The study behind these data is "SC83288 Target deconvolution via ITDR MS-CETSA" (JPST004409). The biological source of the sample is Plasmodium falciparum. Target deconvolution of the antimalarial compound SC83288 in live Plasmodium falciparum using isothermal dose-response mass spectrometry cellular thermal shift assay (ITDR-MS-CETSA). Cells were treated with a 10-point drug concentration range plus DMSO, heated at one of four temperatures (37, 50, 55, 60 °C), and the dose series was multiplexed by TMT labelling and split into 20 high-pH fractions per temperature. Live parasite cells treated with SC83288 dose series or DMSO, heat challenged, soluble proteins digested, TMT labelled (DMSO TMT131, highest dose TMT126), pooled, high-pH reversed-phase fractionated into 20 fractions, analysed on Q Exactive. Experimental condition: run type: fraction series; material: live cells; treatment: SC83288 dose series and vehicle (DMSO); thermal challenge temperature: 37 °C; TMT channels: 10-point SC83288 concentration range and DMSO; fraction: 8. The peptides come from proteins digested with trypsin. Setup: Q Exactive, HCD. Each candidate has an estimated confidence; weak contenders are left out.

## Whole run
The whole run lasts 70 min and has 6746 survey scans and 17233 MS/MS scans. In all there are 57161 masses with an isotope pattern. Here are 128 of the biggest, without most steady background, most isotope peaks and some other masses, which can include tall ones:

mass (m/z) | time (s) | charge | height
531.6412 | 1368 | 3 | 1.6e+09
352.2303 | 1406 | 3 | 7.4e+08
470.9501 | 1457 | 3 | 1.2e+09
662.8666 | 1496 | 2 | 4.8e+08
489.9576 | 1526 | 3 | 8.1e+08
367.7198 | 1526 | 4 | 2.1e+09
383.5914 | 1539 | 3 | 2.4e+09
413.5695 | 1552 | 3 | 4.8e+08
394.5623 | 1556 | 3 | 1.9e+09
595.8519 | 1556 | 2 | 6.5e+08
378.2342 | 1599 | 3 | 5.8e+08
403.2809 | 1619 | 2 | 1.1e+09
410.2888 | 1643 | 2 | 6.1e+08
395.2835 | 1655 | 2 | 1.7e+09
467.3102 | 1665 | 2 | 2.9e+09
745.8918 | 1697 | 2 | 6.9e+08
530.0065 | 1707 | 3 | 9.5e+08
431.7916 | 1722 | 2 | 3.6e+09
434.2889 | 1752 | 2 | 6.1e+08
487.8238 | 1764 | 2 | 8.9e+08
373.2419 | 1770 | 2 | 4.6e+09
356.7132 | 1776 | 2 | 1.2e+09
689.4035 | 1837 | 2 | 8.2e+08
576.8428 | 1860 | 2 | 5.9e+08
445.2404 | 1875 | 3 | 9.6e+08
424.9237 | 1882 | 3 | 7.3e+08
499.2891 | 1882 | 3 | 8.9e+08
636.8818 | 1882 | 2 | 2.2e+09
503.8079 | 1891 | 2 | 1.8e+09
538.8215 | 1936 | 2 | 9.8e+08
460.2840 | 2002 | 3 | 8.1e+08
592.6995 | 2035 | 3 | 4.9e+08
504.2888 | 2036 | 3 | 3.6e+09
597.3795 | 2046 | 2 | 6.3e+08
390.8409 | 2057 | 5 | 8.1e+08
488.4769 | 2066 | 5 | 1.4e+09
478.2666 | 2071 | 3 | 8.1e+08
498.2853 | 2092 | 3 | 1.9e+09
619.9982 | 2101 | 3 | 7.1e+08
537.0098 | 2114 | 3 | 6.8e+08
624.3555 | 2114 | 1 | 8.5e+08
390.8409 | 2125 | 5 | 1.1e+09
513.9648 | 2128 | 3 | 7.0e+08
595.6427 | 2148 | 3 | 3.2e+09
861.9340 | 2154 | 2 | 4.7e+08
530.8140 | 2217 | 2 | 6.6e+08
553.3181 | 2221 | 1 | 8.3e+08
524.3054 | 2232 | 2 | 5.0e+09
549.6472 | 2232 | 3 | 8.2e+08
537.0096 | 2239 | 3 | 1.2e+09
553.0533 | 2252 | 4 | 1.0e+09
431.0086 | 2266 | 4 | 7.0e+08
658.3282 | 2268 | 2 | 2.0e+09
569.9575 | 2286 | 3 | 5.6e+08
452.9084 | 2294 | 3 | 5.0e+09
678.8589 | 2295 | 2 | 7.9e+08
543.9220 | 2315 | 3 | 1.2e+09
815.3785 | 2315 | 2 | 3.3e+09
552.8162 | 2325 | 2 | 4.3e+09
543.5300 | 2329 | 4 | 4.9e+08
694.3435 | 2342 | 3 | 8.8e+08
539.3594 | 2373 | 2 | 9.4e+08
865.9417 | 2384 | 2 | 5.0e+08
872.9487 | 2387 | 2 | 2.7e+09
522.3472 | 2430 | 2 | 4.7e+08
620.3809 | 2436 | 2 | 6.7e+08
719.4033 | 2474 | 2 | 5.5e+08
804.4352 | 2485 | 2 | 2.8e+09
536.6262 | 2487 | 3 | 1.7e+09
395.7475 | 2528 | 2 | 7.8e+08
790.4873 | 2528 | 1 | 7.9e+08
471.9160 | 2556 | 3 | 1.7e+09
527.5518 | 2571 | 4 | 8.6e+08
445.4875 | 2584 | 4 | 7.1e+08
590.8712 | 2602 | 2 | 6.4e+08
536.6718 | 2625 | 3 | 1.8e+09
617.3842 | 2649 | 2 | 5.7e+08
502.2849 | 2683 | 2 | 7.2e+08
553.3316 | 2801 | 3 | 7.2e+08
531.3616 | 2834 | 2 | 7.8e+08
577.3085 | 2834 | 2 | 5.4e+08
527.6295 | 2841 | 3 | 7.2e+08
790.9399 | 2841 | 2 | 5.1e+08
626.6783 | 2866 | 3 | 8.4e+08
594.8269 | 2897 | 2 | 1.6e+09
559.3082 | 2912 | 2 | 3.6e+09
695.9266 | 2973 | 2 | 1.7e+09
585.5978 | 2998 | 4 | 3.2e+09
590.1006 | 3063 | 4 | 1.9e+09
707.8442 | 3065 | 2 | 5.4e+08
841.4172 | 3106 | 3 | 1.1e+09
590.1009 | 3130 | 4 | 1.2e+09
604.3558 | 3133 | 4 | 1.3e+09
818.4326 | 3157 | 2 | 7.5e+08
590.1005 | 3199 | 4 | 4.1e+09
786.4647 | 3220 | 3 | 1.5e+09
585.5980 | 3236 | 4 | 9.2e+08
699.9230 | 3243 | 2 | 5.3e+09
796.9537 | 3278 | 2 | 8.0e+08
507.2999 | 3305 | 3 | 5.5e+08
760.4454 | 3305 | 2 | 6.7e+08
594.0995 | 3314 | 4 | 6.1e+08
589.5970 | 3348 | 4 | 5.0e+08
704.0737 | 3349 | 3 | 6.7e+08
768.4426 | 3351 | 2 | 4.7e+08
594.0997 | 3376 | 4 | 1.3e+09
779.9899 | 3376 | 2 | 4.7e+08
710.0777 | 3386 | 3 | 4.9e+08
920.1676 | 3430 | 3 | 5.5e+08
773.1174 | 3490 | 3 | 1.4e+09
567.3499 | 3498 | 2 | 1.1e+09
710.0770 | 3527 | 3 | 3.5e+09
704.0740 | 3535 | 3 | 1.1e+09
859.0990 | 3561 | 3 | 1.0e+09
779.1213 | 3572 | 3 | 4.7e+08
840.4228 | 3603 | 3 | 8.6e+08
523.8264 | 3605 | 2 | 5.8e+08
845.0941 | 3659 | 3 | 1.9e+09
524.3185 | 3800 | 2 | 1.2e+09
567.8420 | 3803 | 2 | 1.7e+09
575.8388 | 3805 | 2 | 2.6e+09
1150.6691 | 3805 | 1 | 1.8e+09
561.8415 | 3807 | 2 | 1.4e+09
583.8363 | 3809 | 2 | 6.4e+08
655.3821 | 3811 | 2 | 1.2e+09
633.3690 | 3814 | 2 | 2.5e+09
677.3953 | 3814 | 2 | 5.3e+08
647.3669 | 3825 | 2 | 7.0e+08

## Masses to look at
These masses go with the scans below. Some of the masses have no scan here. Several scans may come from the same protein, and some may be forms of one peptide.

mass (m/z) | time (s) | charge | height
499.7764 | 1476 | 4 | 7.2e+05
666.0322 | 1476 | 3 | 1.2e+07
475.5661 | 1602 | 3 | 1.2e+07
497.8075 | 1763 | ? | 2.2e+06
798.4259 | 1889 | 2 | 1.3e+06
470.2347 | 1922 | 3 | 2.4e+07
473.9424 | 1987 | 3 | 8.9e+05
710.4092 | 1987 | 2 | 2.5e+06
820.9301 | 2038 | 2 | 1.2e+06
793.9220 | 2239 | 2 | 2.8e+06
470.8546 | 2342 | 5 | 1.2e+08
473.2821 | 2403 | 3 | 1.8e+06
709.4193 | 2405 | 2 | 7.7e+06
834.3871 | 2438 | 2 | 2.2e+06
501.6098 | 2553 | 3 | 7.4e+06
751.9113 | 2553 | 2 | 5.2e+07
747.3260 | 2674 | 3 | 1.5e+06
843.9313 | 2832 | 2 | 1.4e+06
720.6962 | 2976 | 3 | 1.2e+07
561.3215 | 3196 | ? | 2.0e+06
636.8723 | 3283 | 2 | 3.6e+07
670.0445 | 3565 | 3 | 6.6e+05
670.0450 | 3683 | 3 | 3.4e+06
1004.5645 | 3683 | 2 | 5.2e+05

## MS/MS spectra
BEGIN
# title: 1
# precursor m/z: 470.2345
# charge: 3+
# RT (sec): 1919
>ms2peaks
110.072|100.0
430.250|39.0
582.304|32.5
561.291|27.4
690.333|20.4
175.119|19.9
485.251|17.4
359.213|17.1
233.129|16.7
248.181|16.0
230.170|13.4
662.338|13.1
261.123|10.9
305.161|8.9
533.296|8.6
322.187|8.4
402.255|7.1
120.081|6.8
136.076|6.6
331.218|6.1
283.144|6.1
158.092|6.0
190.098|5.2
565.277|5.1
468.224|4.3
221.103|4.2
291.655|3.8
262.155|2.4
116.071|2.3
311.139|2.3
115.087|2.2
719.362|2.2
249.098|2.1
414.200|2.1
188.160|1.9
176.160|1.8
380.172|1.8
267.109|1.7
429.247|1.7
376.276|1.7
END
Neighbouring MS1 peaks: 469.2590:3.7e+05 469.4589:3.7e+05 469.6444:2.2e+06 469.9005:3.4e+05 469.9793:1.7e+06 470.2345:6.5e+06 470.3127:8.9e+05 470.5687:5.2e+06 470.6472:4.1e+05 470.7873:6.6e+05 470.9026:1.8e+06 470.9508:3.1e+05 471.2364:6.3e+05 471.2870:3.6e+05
Fragment annotation:
  175.119 y1
  322.187 y2
  485.251 y3
  582.304 y4
  291.655 y4^2+
  719.362 y5
  359.213 b1
  430.250 b2
  561.291 b3
  690.333 b4
  414.200 b5^2+
  158.092 y1-NH3
  305.161 y2-NH3
  468.224 y3-NH3
  565.277 y4-NH3
  283.144 y4-NH3^2+
  331.218 a1
  402.255 a2
  533.296 a3
  662.338 a4
  233.129 int PY-CO
  249.098 int EH-H2O
  261.123 int PY
  267.109 int EH
  311.139 int YF
  110.072 imm(H)
  120.081 imm(F)
  136.076 imm(Y)
  230.170 intact tag
Interpretation: [+229.1629]-EAMEHPYFR - almost certain
Source protein: non-specific serine/threonine protein kinase (PF3D7_1108400, Q8IIR9)

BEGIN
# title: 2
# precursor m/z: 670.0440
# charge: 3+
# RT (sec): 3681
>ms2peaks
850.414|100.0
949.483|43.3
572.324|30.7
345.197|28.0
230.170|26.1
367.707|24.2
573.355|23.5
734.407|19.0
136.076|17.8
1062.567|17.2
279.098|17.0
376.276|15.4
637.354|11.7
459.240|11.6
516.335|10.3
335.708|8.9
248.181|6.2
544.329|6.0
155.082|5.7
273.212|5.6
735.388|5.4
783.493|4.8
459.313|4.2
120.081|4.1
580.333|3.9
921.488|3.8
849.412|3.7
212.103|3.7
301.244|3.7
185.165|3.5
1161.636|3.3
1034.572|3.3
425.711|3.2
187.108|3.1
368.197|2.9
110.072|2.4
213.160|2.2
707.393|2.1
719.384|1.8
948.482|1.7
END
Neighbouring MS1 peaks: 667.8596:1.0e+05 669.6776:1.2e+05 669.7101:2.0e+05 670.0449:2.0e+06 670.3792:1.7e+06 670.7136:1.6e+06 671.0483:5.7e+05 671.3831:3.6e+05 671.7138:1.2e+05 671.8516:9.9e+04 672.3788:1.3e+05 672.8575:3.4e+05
Fragment annotation:
  376.276 y1
  580.333 y3
  637.354 y4
  734.407 y5
  367.707 y5^2+
  345.197 b1
  459.240 b2
  572.324 b3
  735.388 b4
  850.414 b5
  949.483 b6
  1062.567 b7
  1161.636 b8
  459.313 y2-CH4SO
  516.335 y3-CH4SO
  573.355 y4-CH4SO
  335.708 y5-CH4SO^2+
  783.493 y6-CH4SO
  544.329 a3
  707.393 a4
  921.488 a6
  1034.572 a7
  155.082 int PG
  185.165 int VL-CO
  212.103 int PGG
  213.160 int VL
  279.098 int YD
  136.076 imm(Y)
  230.170 intact tag
Interpretation: [+229.1629]-N[+0.9840]NIYDVLVIPGGM[+15.9949]K[+229.1629] - highly likely
Source protein: Protein DJ-1 (PF3D7_0627500, C6KTB1)

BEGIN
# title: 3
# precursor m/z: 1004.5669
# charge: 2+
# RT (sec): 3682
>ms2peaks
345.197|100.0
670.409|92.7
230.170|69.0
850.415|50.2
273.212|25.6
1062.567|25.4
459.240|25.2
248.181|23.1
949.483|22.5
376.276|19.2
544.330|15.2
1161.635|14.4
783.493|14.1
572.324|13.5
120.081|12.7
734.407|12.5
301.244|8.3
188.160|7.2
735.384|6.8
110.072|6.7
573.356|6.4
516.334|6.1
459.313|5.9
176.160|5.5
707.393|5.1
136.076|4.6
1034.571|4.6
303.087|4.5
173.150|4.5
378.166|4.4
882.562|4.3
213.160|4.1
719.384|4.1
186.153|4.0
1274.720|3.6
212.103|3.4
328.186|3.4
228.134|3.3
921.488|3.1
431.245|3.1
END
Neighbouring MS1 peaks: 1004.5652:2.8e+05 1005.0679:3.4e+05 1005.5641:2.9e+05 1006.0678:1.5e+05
Same neutral mass as scan 2, in a different charge state and at about the same time. Recurring here: that scan's b3, b4, b5, b6, b7, b8, y1 and y5.
Fragment annotation:
  376.276 y1
  734.407 y5
  345.197 b1
  459.240 b2
  572.324 b3
  735.384 b4
  850.415 b5
  949.483 b6
  1062.567 b7
  1161.635 b8
  1274.720 b9
  459.313 y2-CH4SO
  516.334 y3-CH4SO
  573.356 y4-CH4SO
  670.409 y5-CH4SO
  783.493 y6-CH4SO
  882.562 y7-CH4SO
  431.245 a2
  544.330 a3
  707.393 a4
  921.488 a6
  1034.571 a7
  212.103 int PGG
  213.160 int VL
  228.134 int NI
  328.186 int DVL
  378.166 int YDV
  136.076 imm(Y)
  230.170 intact tag
Interpretation: [+229.1629]-N[+0.9840]NIYDVLVIPGGM[+15.9949]K[+229.1629] - highly likely
Source protein: Protein DJ-1 (PF3D7_0627500, C6KTB1)

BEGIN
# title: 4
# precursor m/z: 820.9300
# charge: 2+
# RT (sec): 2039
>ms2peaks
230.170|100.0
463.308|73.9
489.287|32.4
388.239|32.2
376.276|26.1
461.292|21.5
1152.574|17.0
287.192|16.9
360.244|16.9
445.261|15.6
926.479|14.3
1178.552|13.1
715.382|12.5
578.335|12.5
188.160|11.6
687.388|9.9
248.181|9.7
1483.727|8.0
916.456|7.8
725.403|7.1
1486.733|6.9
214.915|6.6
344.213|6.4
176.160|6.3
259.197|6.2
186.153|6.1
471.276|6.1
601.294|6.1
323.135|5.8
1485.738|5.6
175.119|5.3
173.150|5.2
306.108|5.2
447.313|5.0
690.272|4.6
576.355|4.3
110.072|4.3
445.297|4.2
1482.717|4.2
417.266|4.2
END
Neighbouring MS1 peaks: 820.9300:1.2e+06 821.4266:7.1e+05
Fragment annotation:
  376.276 y1
  463.308 y2
  578.335 y3
  725.403 y4
  926.479 y6
  1152.574 y8
  287.192 b1
  388.239 b2
  489.287 b3
  715.382 b5
  916.456 b7
  1178.552 b9
  445.297 y2-H2O
  471.276 b3-H2O
  259.197 a1
  360.244 a2
  461.292 a3
  687.388 a5
  690.272 int PESNFD
  230.170 intact tag
Interpretation: [+229.1629]-GTTPESNFDSK[+229.1629] - almost certain
Source protein: Early transcribed membrane protein 10.2 (C5HWX6)

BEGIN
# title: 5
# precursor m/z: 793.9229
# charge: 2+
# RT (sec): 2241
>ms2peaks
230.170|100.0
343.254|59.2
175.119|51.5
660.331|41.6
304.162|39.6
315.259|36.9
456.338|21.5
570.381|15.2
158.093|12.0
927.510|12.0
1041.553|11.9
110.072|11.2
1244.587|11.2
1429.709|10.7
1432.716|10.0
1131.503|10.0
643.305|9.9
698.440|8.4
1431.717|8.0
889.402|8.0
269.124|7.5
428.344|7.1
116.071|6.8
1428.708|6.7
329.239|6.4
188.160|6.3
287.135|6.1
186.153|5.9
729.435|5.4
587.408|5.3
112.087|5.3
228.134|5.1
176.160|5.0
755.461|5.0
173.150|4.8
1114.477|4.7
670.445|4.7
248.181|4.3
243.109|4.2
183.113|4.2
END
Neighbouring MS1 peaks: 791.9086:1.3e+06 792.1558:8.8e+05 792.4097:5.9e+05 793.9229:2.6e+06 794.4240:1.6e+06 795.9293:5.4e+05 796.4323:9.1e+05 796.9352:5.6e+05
Fragment annotation:
  175.119 y1
  304.162 y2
  660.331 y5
  889.402 y8
  1131.503 y10
  1244.587 y11
  343.254 b1
  456.338 b2
  570.381 b3
  698.440 b4
  755.461 b5
  927.510 b7
  1041.553 b8
  158.093 y1-NH3
  287.135 y2-NH3
  643.305 y5-NH3
  1114.477 y10-NH3
  315.259 a1
  428.344 a2
  670.445 a4
  228.134 int IN
  243.109 int NQ
  112.087 imm(R-NH3)
  230.170 intact tag
Interpretation: [+229.1629]-LINQGGDNLEER - almost certain
Source protein: Ring-infected erythrocyte surface antigen (PF3D7_1149200, Q8IHN1)

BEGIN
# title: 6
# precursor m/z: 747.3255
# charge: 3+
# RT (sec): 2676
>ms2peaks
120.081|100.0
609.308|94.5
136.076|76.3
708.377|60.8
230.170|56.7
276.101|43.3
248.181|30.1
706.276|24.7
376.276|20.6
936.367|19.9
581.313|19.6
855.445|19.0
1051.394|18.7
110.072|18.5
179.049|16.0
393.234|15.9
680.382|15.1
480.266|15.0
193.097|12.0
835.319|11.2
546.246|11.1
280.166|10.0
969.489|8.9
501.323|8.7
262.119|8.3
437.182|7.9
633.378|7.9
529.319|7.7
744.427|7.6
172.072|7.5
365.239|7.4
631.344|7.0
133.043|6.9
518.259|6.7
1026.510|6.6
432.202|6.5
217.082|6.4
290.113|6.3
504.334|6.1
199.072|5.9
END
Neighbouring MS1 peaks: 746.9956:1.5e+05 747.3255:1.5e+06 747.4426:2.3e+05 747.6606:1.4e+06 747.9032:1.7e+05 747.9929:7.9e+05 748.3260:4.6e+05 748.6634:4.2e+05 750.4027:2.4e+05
Fragment annotation:
  179.049 y1
  276.101 y2
  432.202 y3
  546.246 y4
  706.276 y5
  835.319 y6
  936.367 y7
  1051.394 y8
  393.234 b1
  480.266 b2
  609.308 b3
  708.377 b4
  855.445 b5
  969.489 b6
  1026.510 b7
  365.239 a1
  581.313 a3
  680.382 a4
  172.072 int NG
  199.072 int SE-H2O
  217.082 int SE
  262.119 int FN
  120.081 imm(F)
  133.043 imm(C(cam))
  136.076 imm(Y)
  230.170 intact tag
Interpretation: [+229.1629]-YSEVFNGYDTEC[+57.0215]NRPC[+57.0215] - almost certain
Source protein: non-specific serine/threonine protein kinase (PF3D7_1108400, Q8IIR9)

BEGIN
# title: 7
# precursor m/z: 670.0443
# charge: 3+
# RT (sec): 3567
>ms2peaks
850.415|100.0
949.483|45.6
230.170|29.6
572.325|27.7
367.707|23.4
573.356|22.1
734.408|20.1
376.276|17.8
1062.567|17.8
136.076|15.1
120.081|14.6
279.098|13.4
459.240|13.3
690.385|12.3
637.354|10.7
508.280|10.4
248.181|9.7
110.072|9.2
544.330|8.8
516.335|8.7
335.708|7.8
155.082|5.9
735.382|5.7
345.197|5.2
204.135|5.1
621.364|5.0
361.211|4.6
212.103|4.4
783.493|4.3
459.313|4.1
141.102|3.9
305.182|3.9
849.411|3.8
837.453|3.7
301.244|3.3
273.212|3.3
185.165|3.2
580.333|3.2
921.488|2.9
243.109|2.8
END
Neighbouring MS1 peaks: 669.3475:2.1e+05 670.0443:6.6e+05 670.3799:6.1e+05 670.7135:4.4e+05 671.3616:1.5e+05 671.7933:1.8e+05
Same precursor as scan 2, but 2 min earlier. Recurring here: scan 2's b5, b6, b7, y1, y3, y4, y5 and y5^2+.
Fragment annotation:
  376.276 y1
  580.333 y3
  637.354 y4
  734.408 y5
  367.707 y5^2+
  345.197 b1
  459.240 b2
  572.325 b3
  735.382 b4
  850.415 b5
  949.483 b6
  1062.567 b7
  459.313 y2-CH4SO
  516.335 y3-CH4SO
  573.356 y4-CH4SO
  335.708 y5-CH4SO^2+
  783.493 y6-CH4SO
  544.330 a3
  921.488 a6
  155.082 int PG
  212.103 int PGG
  279.098 int YD
  136.076 imm(Y)
  230.170 intact tag
Interpretation: [+229.1629]-N[+0.9840]NIYDVLVIPGGM[+15.9949]K[+229.1629] - highly likely
Source protein: Protein DJ-1 (PF3D7_0627500, C6KTB1)

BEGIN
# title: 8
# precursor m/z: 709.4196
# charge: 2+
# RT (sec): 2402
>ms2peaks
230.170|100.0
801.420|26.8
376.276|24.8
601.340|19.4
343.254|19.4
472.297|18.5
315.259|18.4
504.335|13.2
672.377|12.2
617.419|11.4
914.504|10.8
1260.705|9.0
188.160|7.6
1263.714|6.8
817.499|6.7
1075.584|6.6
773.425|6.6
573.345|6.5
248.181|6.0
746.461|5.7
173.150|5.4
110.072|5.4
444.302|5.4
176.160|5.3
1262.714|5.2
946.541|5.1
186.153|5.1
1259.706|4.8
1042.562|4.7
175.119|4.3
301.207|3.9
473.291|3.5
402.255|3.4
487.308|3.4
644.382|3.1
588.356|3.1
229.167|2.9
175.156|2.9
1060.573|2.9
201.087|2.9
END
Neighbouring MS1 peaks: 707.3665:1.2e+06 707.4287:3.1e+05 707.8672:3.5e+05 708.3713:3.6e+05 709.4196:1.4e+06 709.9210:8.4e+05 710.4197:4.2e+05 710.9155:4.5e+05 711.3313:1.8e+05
Fragment annotation:
  376.276 y1
  504.335 y2
  617.419 y3
  746.461 y4
  817.499 y5
  946.541 y6
  1075.584 y7
  343.254 b1
  472.297 b2
  601.340 b3
  672.377 b4
  801.420 b5
  914.504 b6
  1042.562 b7
  487.308 y2-NH3
  315.259 a1
  444.302 a2
  573.345 a3
  644.382 a4
  773.425 a5
  201.087 int EA
  230.170 intact tag
Interpretation: [+229.1629]-IEEAELQK[+229.1629] - almost certain
Source protein: Glutamic acid-rich protein (Q9GTW3)

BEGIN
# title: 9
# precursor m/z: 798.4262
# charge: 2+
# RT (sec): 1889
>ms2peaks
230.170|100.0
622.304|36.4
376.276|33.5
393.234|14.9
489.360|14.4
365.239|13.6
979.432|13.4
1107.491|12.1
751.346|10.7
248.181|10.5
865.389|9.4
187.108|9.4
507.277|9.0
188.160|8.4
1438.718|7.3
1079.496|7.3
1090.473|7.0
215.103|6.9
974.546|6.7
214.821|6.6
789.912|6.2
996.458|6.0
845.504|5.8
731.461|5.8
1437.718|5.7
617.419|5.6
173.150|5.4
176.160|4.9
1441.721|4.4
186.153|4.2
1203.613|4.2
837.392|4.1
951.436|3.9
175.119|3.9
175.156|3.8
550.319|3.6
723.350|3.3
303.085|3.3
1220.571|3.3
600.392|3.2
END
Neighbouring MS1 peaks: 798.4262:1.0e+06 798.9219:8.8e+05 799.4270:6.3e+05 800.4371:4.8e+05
Fragment annotation:
  376.276 y1
  489.360 y2
  617.419 y3
  731.461 y4
  845.504 y5
  974.546 y6
  1203.613 y8
  393.234 b1
  507.277 b2
  622.304 b3
  751.346 b4
  865.389 b5
  979.432 b6
  1107.491 b7
  1220.571 b8
  600.392 y3-NH3
  1090.473 b7-NH3
  365.239 a1
  723.350 a4
  837.392 a5
  951.436 a6
  1079.496 a7
  789.912 precursor-NH3^2+
  230.170 intact tag
Interpretation: [+229.1629]-YNDENNQIK[+229.1629] - almost certain
Source protein: Uncharacterized protein (PF3D7_1363600, A0A5K1K954)

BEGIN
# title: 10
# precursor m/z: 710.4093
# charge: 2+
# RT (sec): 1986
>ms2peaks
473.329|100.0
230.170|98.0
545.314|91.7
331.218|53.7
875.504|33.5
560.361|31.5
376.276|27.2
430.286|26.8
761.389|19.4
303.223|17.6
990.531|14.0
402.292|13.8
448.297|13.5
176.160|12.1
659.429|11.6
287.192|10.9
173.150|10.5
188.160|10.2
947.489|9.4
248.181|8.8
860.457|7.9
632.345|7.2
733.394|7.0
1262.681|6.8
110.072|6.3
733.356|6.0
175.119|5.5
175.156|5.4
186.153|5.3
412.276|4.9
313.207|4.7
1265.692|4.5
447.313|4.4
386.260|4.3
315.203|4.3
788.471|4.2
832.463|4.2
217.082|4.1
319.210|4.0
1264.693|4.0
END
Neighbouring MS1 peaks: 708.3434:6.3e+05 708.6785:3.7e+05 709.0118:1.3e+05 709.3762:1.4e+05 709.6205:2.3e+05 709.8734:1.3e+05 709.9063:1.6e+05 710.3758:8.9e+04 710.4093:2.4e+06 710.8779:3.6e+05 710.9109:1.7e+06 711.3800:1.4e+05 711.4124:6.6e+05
Fragment annotation:
  376.276 y1
  473.329 y2
  560.361 y3
  659.429 y4
  788.471 y5
  875.504 y6
  990.531 y7
  331.218 b1
  430.286 b2
  545.314 b3
  632.345 b4
  761.389 b5
  860.457 b6
  947.489 b7
  412.276 b2-H2O
  303.223 a1
  402.292 a2
  733.394 a5
  832.463 a6
  217.082 int SE
  230.170 intact tag
Interpretation: [+229.1629]-TVN[+0.9840]SEVSPK[+229.1629] - almost certain
Source protein: Early transcribed membrane protein 10.2 (C5HWX6)

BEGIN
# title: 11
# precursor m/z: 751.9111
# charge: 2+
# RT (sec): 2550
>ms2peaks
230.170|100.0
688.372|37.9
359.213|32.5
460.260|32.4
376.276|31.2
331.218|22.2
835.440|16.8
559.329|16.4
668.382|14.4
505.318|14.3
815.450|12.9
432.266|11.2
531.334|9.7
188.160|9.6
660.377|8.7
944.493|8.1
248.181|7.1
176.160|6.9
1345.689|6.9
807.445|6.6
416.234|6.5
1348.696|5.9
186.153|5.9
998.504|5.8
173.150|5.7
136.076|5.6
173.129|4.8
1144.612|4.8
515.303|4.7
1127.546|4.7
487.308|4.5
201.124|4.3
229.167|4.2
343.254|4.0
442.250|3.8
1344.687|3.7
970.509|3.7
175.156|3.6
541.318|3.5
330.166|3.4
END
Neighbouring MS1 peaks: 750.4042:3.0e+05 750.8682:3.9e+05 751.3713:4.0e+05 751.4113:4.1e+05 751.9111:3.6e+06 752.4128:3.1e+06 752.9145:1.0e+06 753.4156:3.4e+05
Fragment annotation:
  376.276 y1
  505.318 y2
  668.382 y3
  815.450 y4
  944.493 y5
  1144.612 y7
  359.213 b1
  460.260 b2
  559.329 b3
  688.372 b4
  835.440 b5
  998.504 b6
  1127.546 b7
  487.308 y2-H2O
  442.250 b2-H2O
  541.318 b3-H2O
  331.218 a1
  432.266 a2
  531.334 a3
  660.377 a4
  807.445 a5
  970.509 a6
  173.129 int TV-CO
  201.124 int TV
  330.166 int TVE
  136.076 imm(Y)
  230.170 intact tag
Interpretation: [+229.1629]-ETVEFYEK[+229.1629] - almost certain
Source protein: Lactoylglutathione lyase (glxI, Q71KM3)

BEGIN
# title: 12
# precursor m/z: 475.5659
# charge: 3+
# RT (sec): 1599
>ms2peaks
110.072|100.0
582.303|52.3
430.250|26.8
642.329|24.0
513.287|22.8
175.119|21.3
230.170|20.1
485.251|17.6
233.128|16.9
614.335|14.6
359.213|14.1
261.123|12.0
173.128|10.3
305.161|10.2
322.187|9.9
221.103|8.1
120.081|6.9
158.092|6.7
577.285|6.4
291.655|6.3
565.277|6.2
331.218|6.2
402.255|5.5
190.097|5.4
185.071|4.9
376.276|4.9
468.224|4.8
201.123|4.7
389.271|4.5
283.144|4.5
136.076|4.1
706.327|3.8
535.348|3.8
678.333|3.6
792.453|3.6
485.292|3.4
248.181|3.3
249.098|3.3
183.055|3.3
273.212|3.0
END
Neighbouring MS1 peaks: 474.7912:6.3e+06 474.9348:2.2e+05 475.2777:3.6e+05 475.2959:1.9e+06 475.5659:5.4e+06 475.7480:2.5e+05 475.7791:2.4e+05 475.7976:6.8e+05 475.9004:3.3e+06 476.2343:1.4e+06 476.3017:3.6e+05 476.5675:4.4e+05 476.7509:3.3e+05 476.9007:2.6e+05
Against scan 1, the neutral mass is about 15.99 Da heavier. Shared peaks include scan 1's b1, b2, y1, y2, y3, y4 and y4^2+. Moved by the same mass: scan 1's b3 to 577.285, b4 to 706.327.
Fragment annotation:
  175.119 y1
  322.187 y2
  485.251 y3
  582.303 y4
  291.655 y4^2+
  359.213 b1
  430.250 b2
  577.285 b3
  706.327 b4
  158.092 y1-NH3
  305.161 y2-NH3
  468.224 y3-NH3
  565.277 y4-NH3
  283.144 y4-NH3^2+
  513.287 b3-CH4SO
  642.329 b4-CH4SO
  331.218 a1
  402.255 a2
  678.333 a4
  233.128 int PY-CO
  261.123 int PY
  110.072 imm(H)
  120.081 imm(F)
  136.076 imm(Y)
  230.170 intact tag
Interpretation: [+229.1629]-EAM[+15.9949]EHPYFR - almost certain
Source protein: non-specific serine/threonine protein kinase (PF3D7_1108400, Q8IIR9)

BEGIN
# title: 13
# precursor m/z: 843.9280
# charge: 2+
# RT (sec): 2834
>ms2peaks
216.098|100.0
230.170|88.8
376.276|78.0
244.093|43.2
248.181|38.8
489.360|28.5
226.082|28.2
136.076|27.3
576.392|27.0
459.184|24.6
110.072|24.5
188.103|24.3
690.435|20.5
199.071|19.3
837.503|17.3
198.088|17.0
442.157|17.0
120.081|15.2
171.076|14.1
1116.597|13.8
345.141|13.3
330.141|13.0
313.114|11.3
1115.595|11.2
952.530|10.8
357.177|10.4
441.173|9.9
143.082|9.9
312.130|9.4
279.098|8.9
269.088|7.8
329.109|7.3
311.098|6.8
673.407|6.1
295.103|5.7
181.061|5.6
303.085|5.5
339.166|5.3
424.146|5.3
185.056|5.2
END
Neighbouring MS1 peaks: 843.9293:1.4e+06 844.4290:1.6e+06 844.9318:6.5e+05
Fragment annotation:
  376.276 y1
  489.360 y2
  576.392 y3
  690.435 y4
  837.503 y5
  952.530 y6
  1115.595 y7
  216.098 b2
  330.141 b3
  459.184 b4
  673.407 y4-NH3
  198.088 b2-H2O
  199.071 b2-NH3
  312.130 b3-H2O
  313.114 b3-NH3
  441.173 b4-H2O
  442.157 b4-NH3
  188.103 a2
  226.082 int NE-H2O
  244.093 int NE
  279.098 int YD
  339.166 int NEI-H2O
  345.141 int TNE
  357.177 int NEI
  120.081 imm(F)
  136.076 imm(Y)
  230.170 intact tag
  1116.597 y7 isotope
Interpretation: NTNEIYDFNSLK[+229.1629] - almost certain
Source protein: Lactoylglutathione lyase (glxI, Q71KM3)

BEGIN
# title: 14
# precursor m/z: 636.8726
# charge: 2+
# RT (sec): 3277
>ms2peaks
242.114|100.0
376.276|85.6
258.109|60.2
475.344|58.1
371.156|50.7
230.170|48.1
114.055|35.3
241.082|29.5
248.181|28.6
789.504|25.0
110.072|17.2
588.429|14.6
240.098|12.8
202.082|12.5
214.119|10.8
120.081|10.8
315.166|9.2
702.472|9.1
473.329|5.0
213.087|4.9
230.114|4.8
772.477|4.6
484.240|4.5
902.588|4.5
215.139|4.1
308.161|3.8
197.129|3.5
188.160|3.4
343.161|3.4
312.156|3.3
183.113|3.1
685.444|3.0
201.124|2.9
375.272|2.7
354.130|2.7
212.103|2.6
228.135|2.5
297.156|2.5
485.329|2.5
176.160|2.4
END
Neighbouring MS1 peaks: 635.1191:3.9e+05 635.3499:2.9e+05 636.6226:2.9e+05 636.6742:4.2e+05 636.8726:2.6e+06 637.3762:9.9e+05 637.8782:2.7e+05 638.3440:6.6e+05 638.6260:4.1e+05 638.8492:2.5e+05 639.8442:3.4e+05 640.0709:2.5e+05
Fragment annotation:
  376.276 y1
  475.344 y2
  588.429 y3
  702.472 y4
  789.504 y5
  902.588 y6
  114.055 b1
  242.114 b2
  371.156 b3
  484.240 b4
  685.444 y4-NH3
  772.477 y5-NH3
  354.130 b3-NH3
  214.119 a2
  343.161 a3
  183.113 int IS-H2O
  201.124 int IS
  202.082 int SN
  228.135 int NL
  230.114 int QE-CO
  240.098 int QE-H2O
  258.109 int QE
  297.156 int ISN-H2O
  315.166 int ISN
  230.170 intact tag
Interpretation: [+42.0106]-AQEISNLVK[+229.1629] - almost certain
Source protein: Lactoylglutathione lyase (glxI, Q71KM3)

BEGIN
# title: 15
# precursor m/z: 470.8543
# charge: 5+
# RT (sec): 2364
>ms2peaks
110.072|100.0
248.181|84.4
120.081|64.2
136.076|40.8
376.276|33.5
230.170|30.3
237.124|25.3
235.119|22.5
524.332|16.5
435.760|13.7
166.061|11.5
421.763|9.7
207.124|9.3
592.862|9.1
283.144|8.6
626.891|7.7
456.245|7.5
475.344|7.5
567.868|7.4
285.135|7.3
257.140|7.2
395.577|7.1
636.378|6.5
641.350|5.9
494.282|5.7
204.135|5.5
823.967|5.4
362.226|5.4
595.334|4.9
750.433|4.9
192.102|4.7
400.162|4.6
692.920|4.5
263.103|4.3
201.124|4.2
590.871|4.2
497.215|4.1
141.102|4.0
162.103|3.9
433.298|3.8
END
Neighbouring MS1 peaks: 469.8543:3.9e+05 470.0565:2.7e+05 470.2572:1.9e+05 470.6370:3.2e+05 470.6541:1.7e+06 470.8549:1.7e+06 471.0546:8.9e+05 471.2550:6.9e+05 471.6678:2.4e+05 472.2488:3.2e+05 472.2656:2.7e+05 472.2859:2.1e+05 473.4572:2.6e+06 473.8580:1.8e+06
Fragment annotation: no assignments
Interpretation: unassigned

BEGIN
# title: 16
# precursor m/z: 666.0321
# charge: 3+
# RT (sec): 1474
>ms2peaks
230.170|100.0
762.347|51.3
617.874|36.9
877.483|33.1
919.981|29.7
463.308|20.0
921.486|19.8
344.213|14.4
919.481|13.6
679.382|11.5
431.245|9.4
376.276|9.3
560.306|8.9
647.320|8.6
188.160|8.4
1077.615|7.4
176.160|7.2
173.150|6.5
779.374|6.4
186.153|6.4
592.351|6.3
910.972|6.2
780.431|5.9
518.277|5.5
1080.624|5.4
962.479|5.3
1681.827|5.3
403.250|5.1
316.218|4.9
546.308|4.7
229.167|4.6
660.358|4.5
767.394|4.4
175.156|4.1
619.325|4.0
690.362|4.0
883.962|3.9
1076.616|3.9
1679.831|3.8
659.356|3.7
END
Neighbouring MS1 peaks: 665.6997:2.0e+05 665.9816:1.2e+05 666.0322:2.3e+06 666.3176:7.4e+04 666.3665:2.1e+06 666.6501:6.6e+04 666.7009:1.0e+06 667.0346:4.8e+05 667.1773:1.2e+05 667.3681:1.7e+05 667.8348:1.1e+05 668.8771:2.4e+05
Fragment annotation:
  376.276 y1
  463.308 y2
  592.351 y3
  679.382 y4
  780.431 y5
  877.483 y6
  617.874 y7^2+
  344.213 b1
  431.245 b2
  518.277 b3
  647.320 b4
  762.347 b5
  560.306 b6^2+
  659.356 b8^2+
  767.394 b10^2+
  316.218 a1
  403.250 a2
  619.325 a4
  660.358 precursor-NH3^3+
  230.170 intact tag
Interpretation: [+229.1629]-NSSEDK[+229.1629]PTSESK[+229.1629] - almost certain
Source protein: Early transcribed membrane protein 10.2 (C5HWX6)

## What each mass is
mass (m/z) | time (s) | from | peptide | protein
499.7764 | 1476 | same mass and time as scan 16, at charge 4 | [+229.1629]-NSSEDK[+229.1629]PTSESK[+229.1629] | Early transcribed membrane protein 10.2 (C5HWX6)
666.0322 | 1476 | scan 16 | [+229.1629]-NSSEDK[+229.1629]PTSESK[+229.1629] | Early transcribed membrane protein 10.2 (C5HWX6)
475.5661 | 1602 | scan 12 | [+229.1629]-EAM[+15.9949]EHPYFR | non-specific serine/threonine protein kinase (Q8IIR9)
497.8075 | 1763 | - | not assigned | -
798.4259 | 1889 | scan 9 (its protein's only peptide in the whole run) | [+229.1629]-YNDENNQIK[+229.1629] | Uncharacterized protein (A0A5K1K954) (rests on one peptide)
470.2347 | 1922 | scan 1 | [+229.1629]-EAMEHPYFR | non-specific serine/threonine protein kinase (Q8IIR9)
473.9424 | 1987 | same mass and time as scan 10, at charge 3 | [+229.1629]-TVN[+0.9840]SEVSPK[+229.1629] | Early transcribed membrane protein 10.2 (C5HWX6)
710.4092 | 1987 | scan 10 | [+229.1629]-TVN[+0.9840]SEVSPK[+229.1629] | Early transcribed membrane protein 10.2 (C5HWX6)
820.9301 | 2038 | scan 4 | [+229.1629]-GTTPESNFDSK[+229.1629] | Early transcribed membrane protein 10.2 (C5HWX6)
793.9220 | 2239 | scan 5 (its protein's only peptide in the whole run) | [+229.1629]-LINQGGDNLEER | Ring-infected erythrocyte surface antigen (Q8IHN1) (rests on one peptide)
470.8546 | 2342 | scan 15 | not assigned | -
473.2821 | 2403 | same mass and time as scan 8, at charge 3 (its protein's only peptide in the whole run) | [+229.1629]-IEEAELQK[+229.1629] | Glutamic acid-rich protein (Q9GTW3) (rests on one peptide)
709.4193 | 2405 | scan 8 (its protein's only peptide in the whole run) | [+229.1629]-IEEAELQK[+229.1629] | Glutamic acid-rich protein (Q9GTW3) (rests on one peptide)
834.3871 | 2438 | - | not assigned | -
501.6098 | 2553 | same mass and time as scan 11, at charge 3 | [+229.1629]-ETVEFYEK[+229.1629] | glxI
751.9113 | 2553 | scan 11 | [+229.1629]-ETVEFYEK[+229.1629] | glxI
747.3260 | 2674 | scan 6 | [+229.1629]-YSEVFNGYDTEC[+57.0215]NRPC[+57.0215] | non-specific serine/threonine protein kinase (Q8IIR9)
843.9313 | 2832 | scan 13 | NTNEIYDFNSLK[+229.1629] | glxI
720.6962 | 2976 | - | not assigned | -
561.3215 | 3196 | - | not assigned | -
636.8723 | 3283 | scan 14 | [+42.0106]-AQEISNLVK[+229.1629] | glxI
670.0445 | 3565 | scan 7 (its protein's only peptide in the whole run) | [+229.1629]-N[+0.9840]NIYDVLVIPGGM[+15.9949]K[+229.1629] | Protein DJ-1 (C6KTB1) (rests on one peptide)
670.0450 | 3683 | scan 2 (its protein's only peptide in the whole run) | [+229.1629]-N[+0.9840]NIYDVLVIPGGM[+15.9949]K[+229.1629] | Protein DJ-1 (C6KTB1) (rests on one peptide)
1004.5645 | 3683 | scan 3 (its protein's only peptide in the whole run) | [+229.1629]-N[+0.9840]NIYDVLVIPGGM[+15.9949]K[+229.1629] | Protein DJ-1 (C6KTB1) (rests on one peptide)

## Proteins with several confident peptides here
- Scans 1, 6 and 12: 2 peptides of non-specific serine/threonine protein kinase (PF3D7_1108400, Q8IIR9). These scans cover residues 54-69 and 321-329 of its 335 residues.
- Scans 4, 10 and 16: 3 peptides of Early transcribed membrane protein 10.2 (C5HWX6). These scans cover residues 114-122 and 234-256 of its 330 residues.
- Scans 11, 13 and 14: 3 peptides of Lactoylglutathione lyase (glxI, Q71KM3). These scans cover residues 2-10, 28-35 and 240-251 of its 356 residues.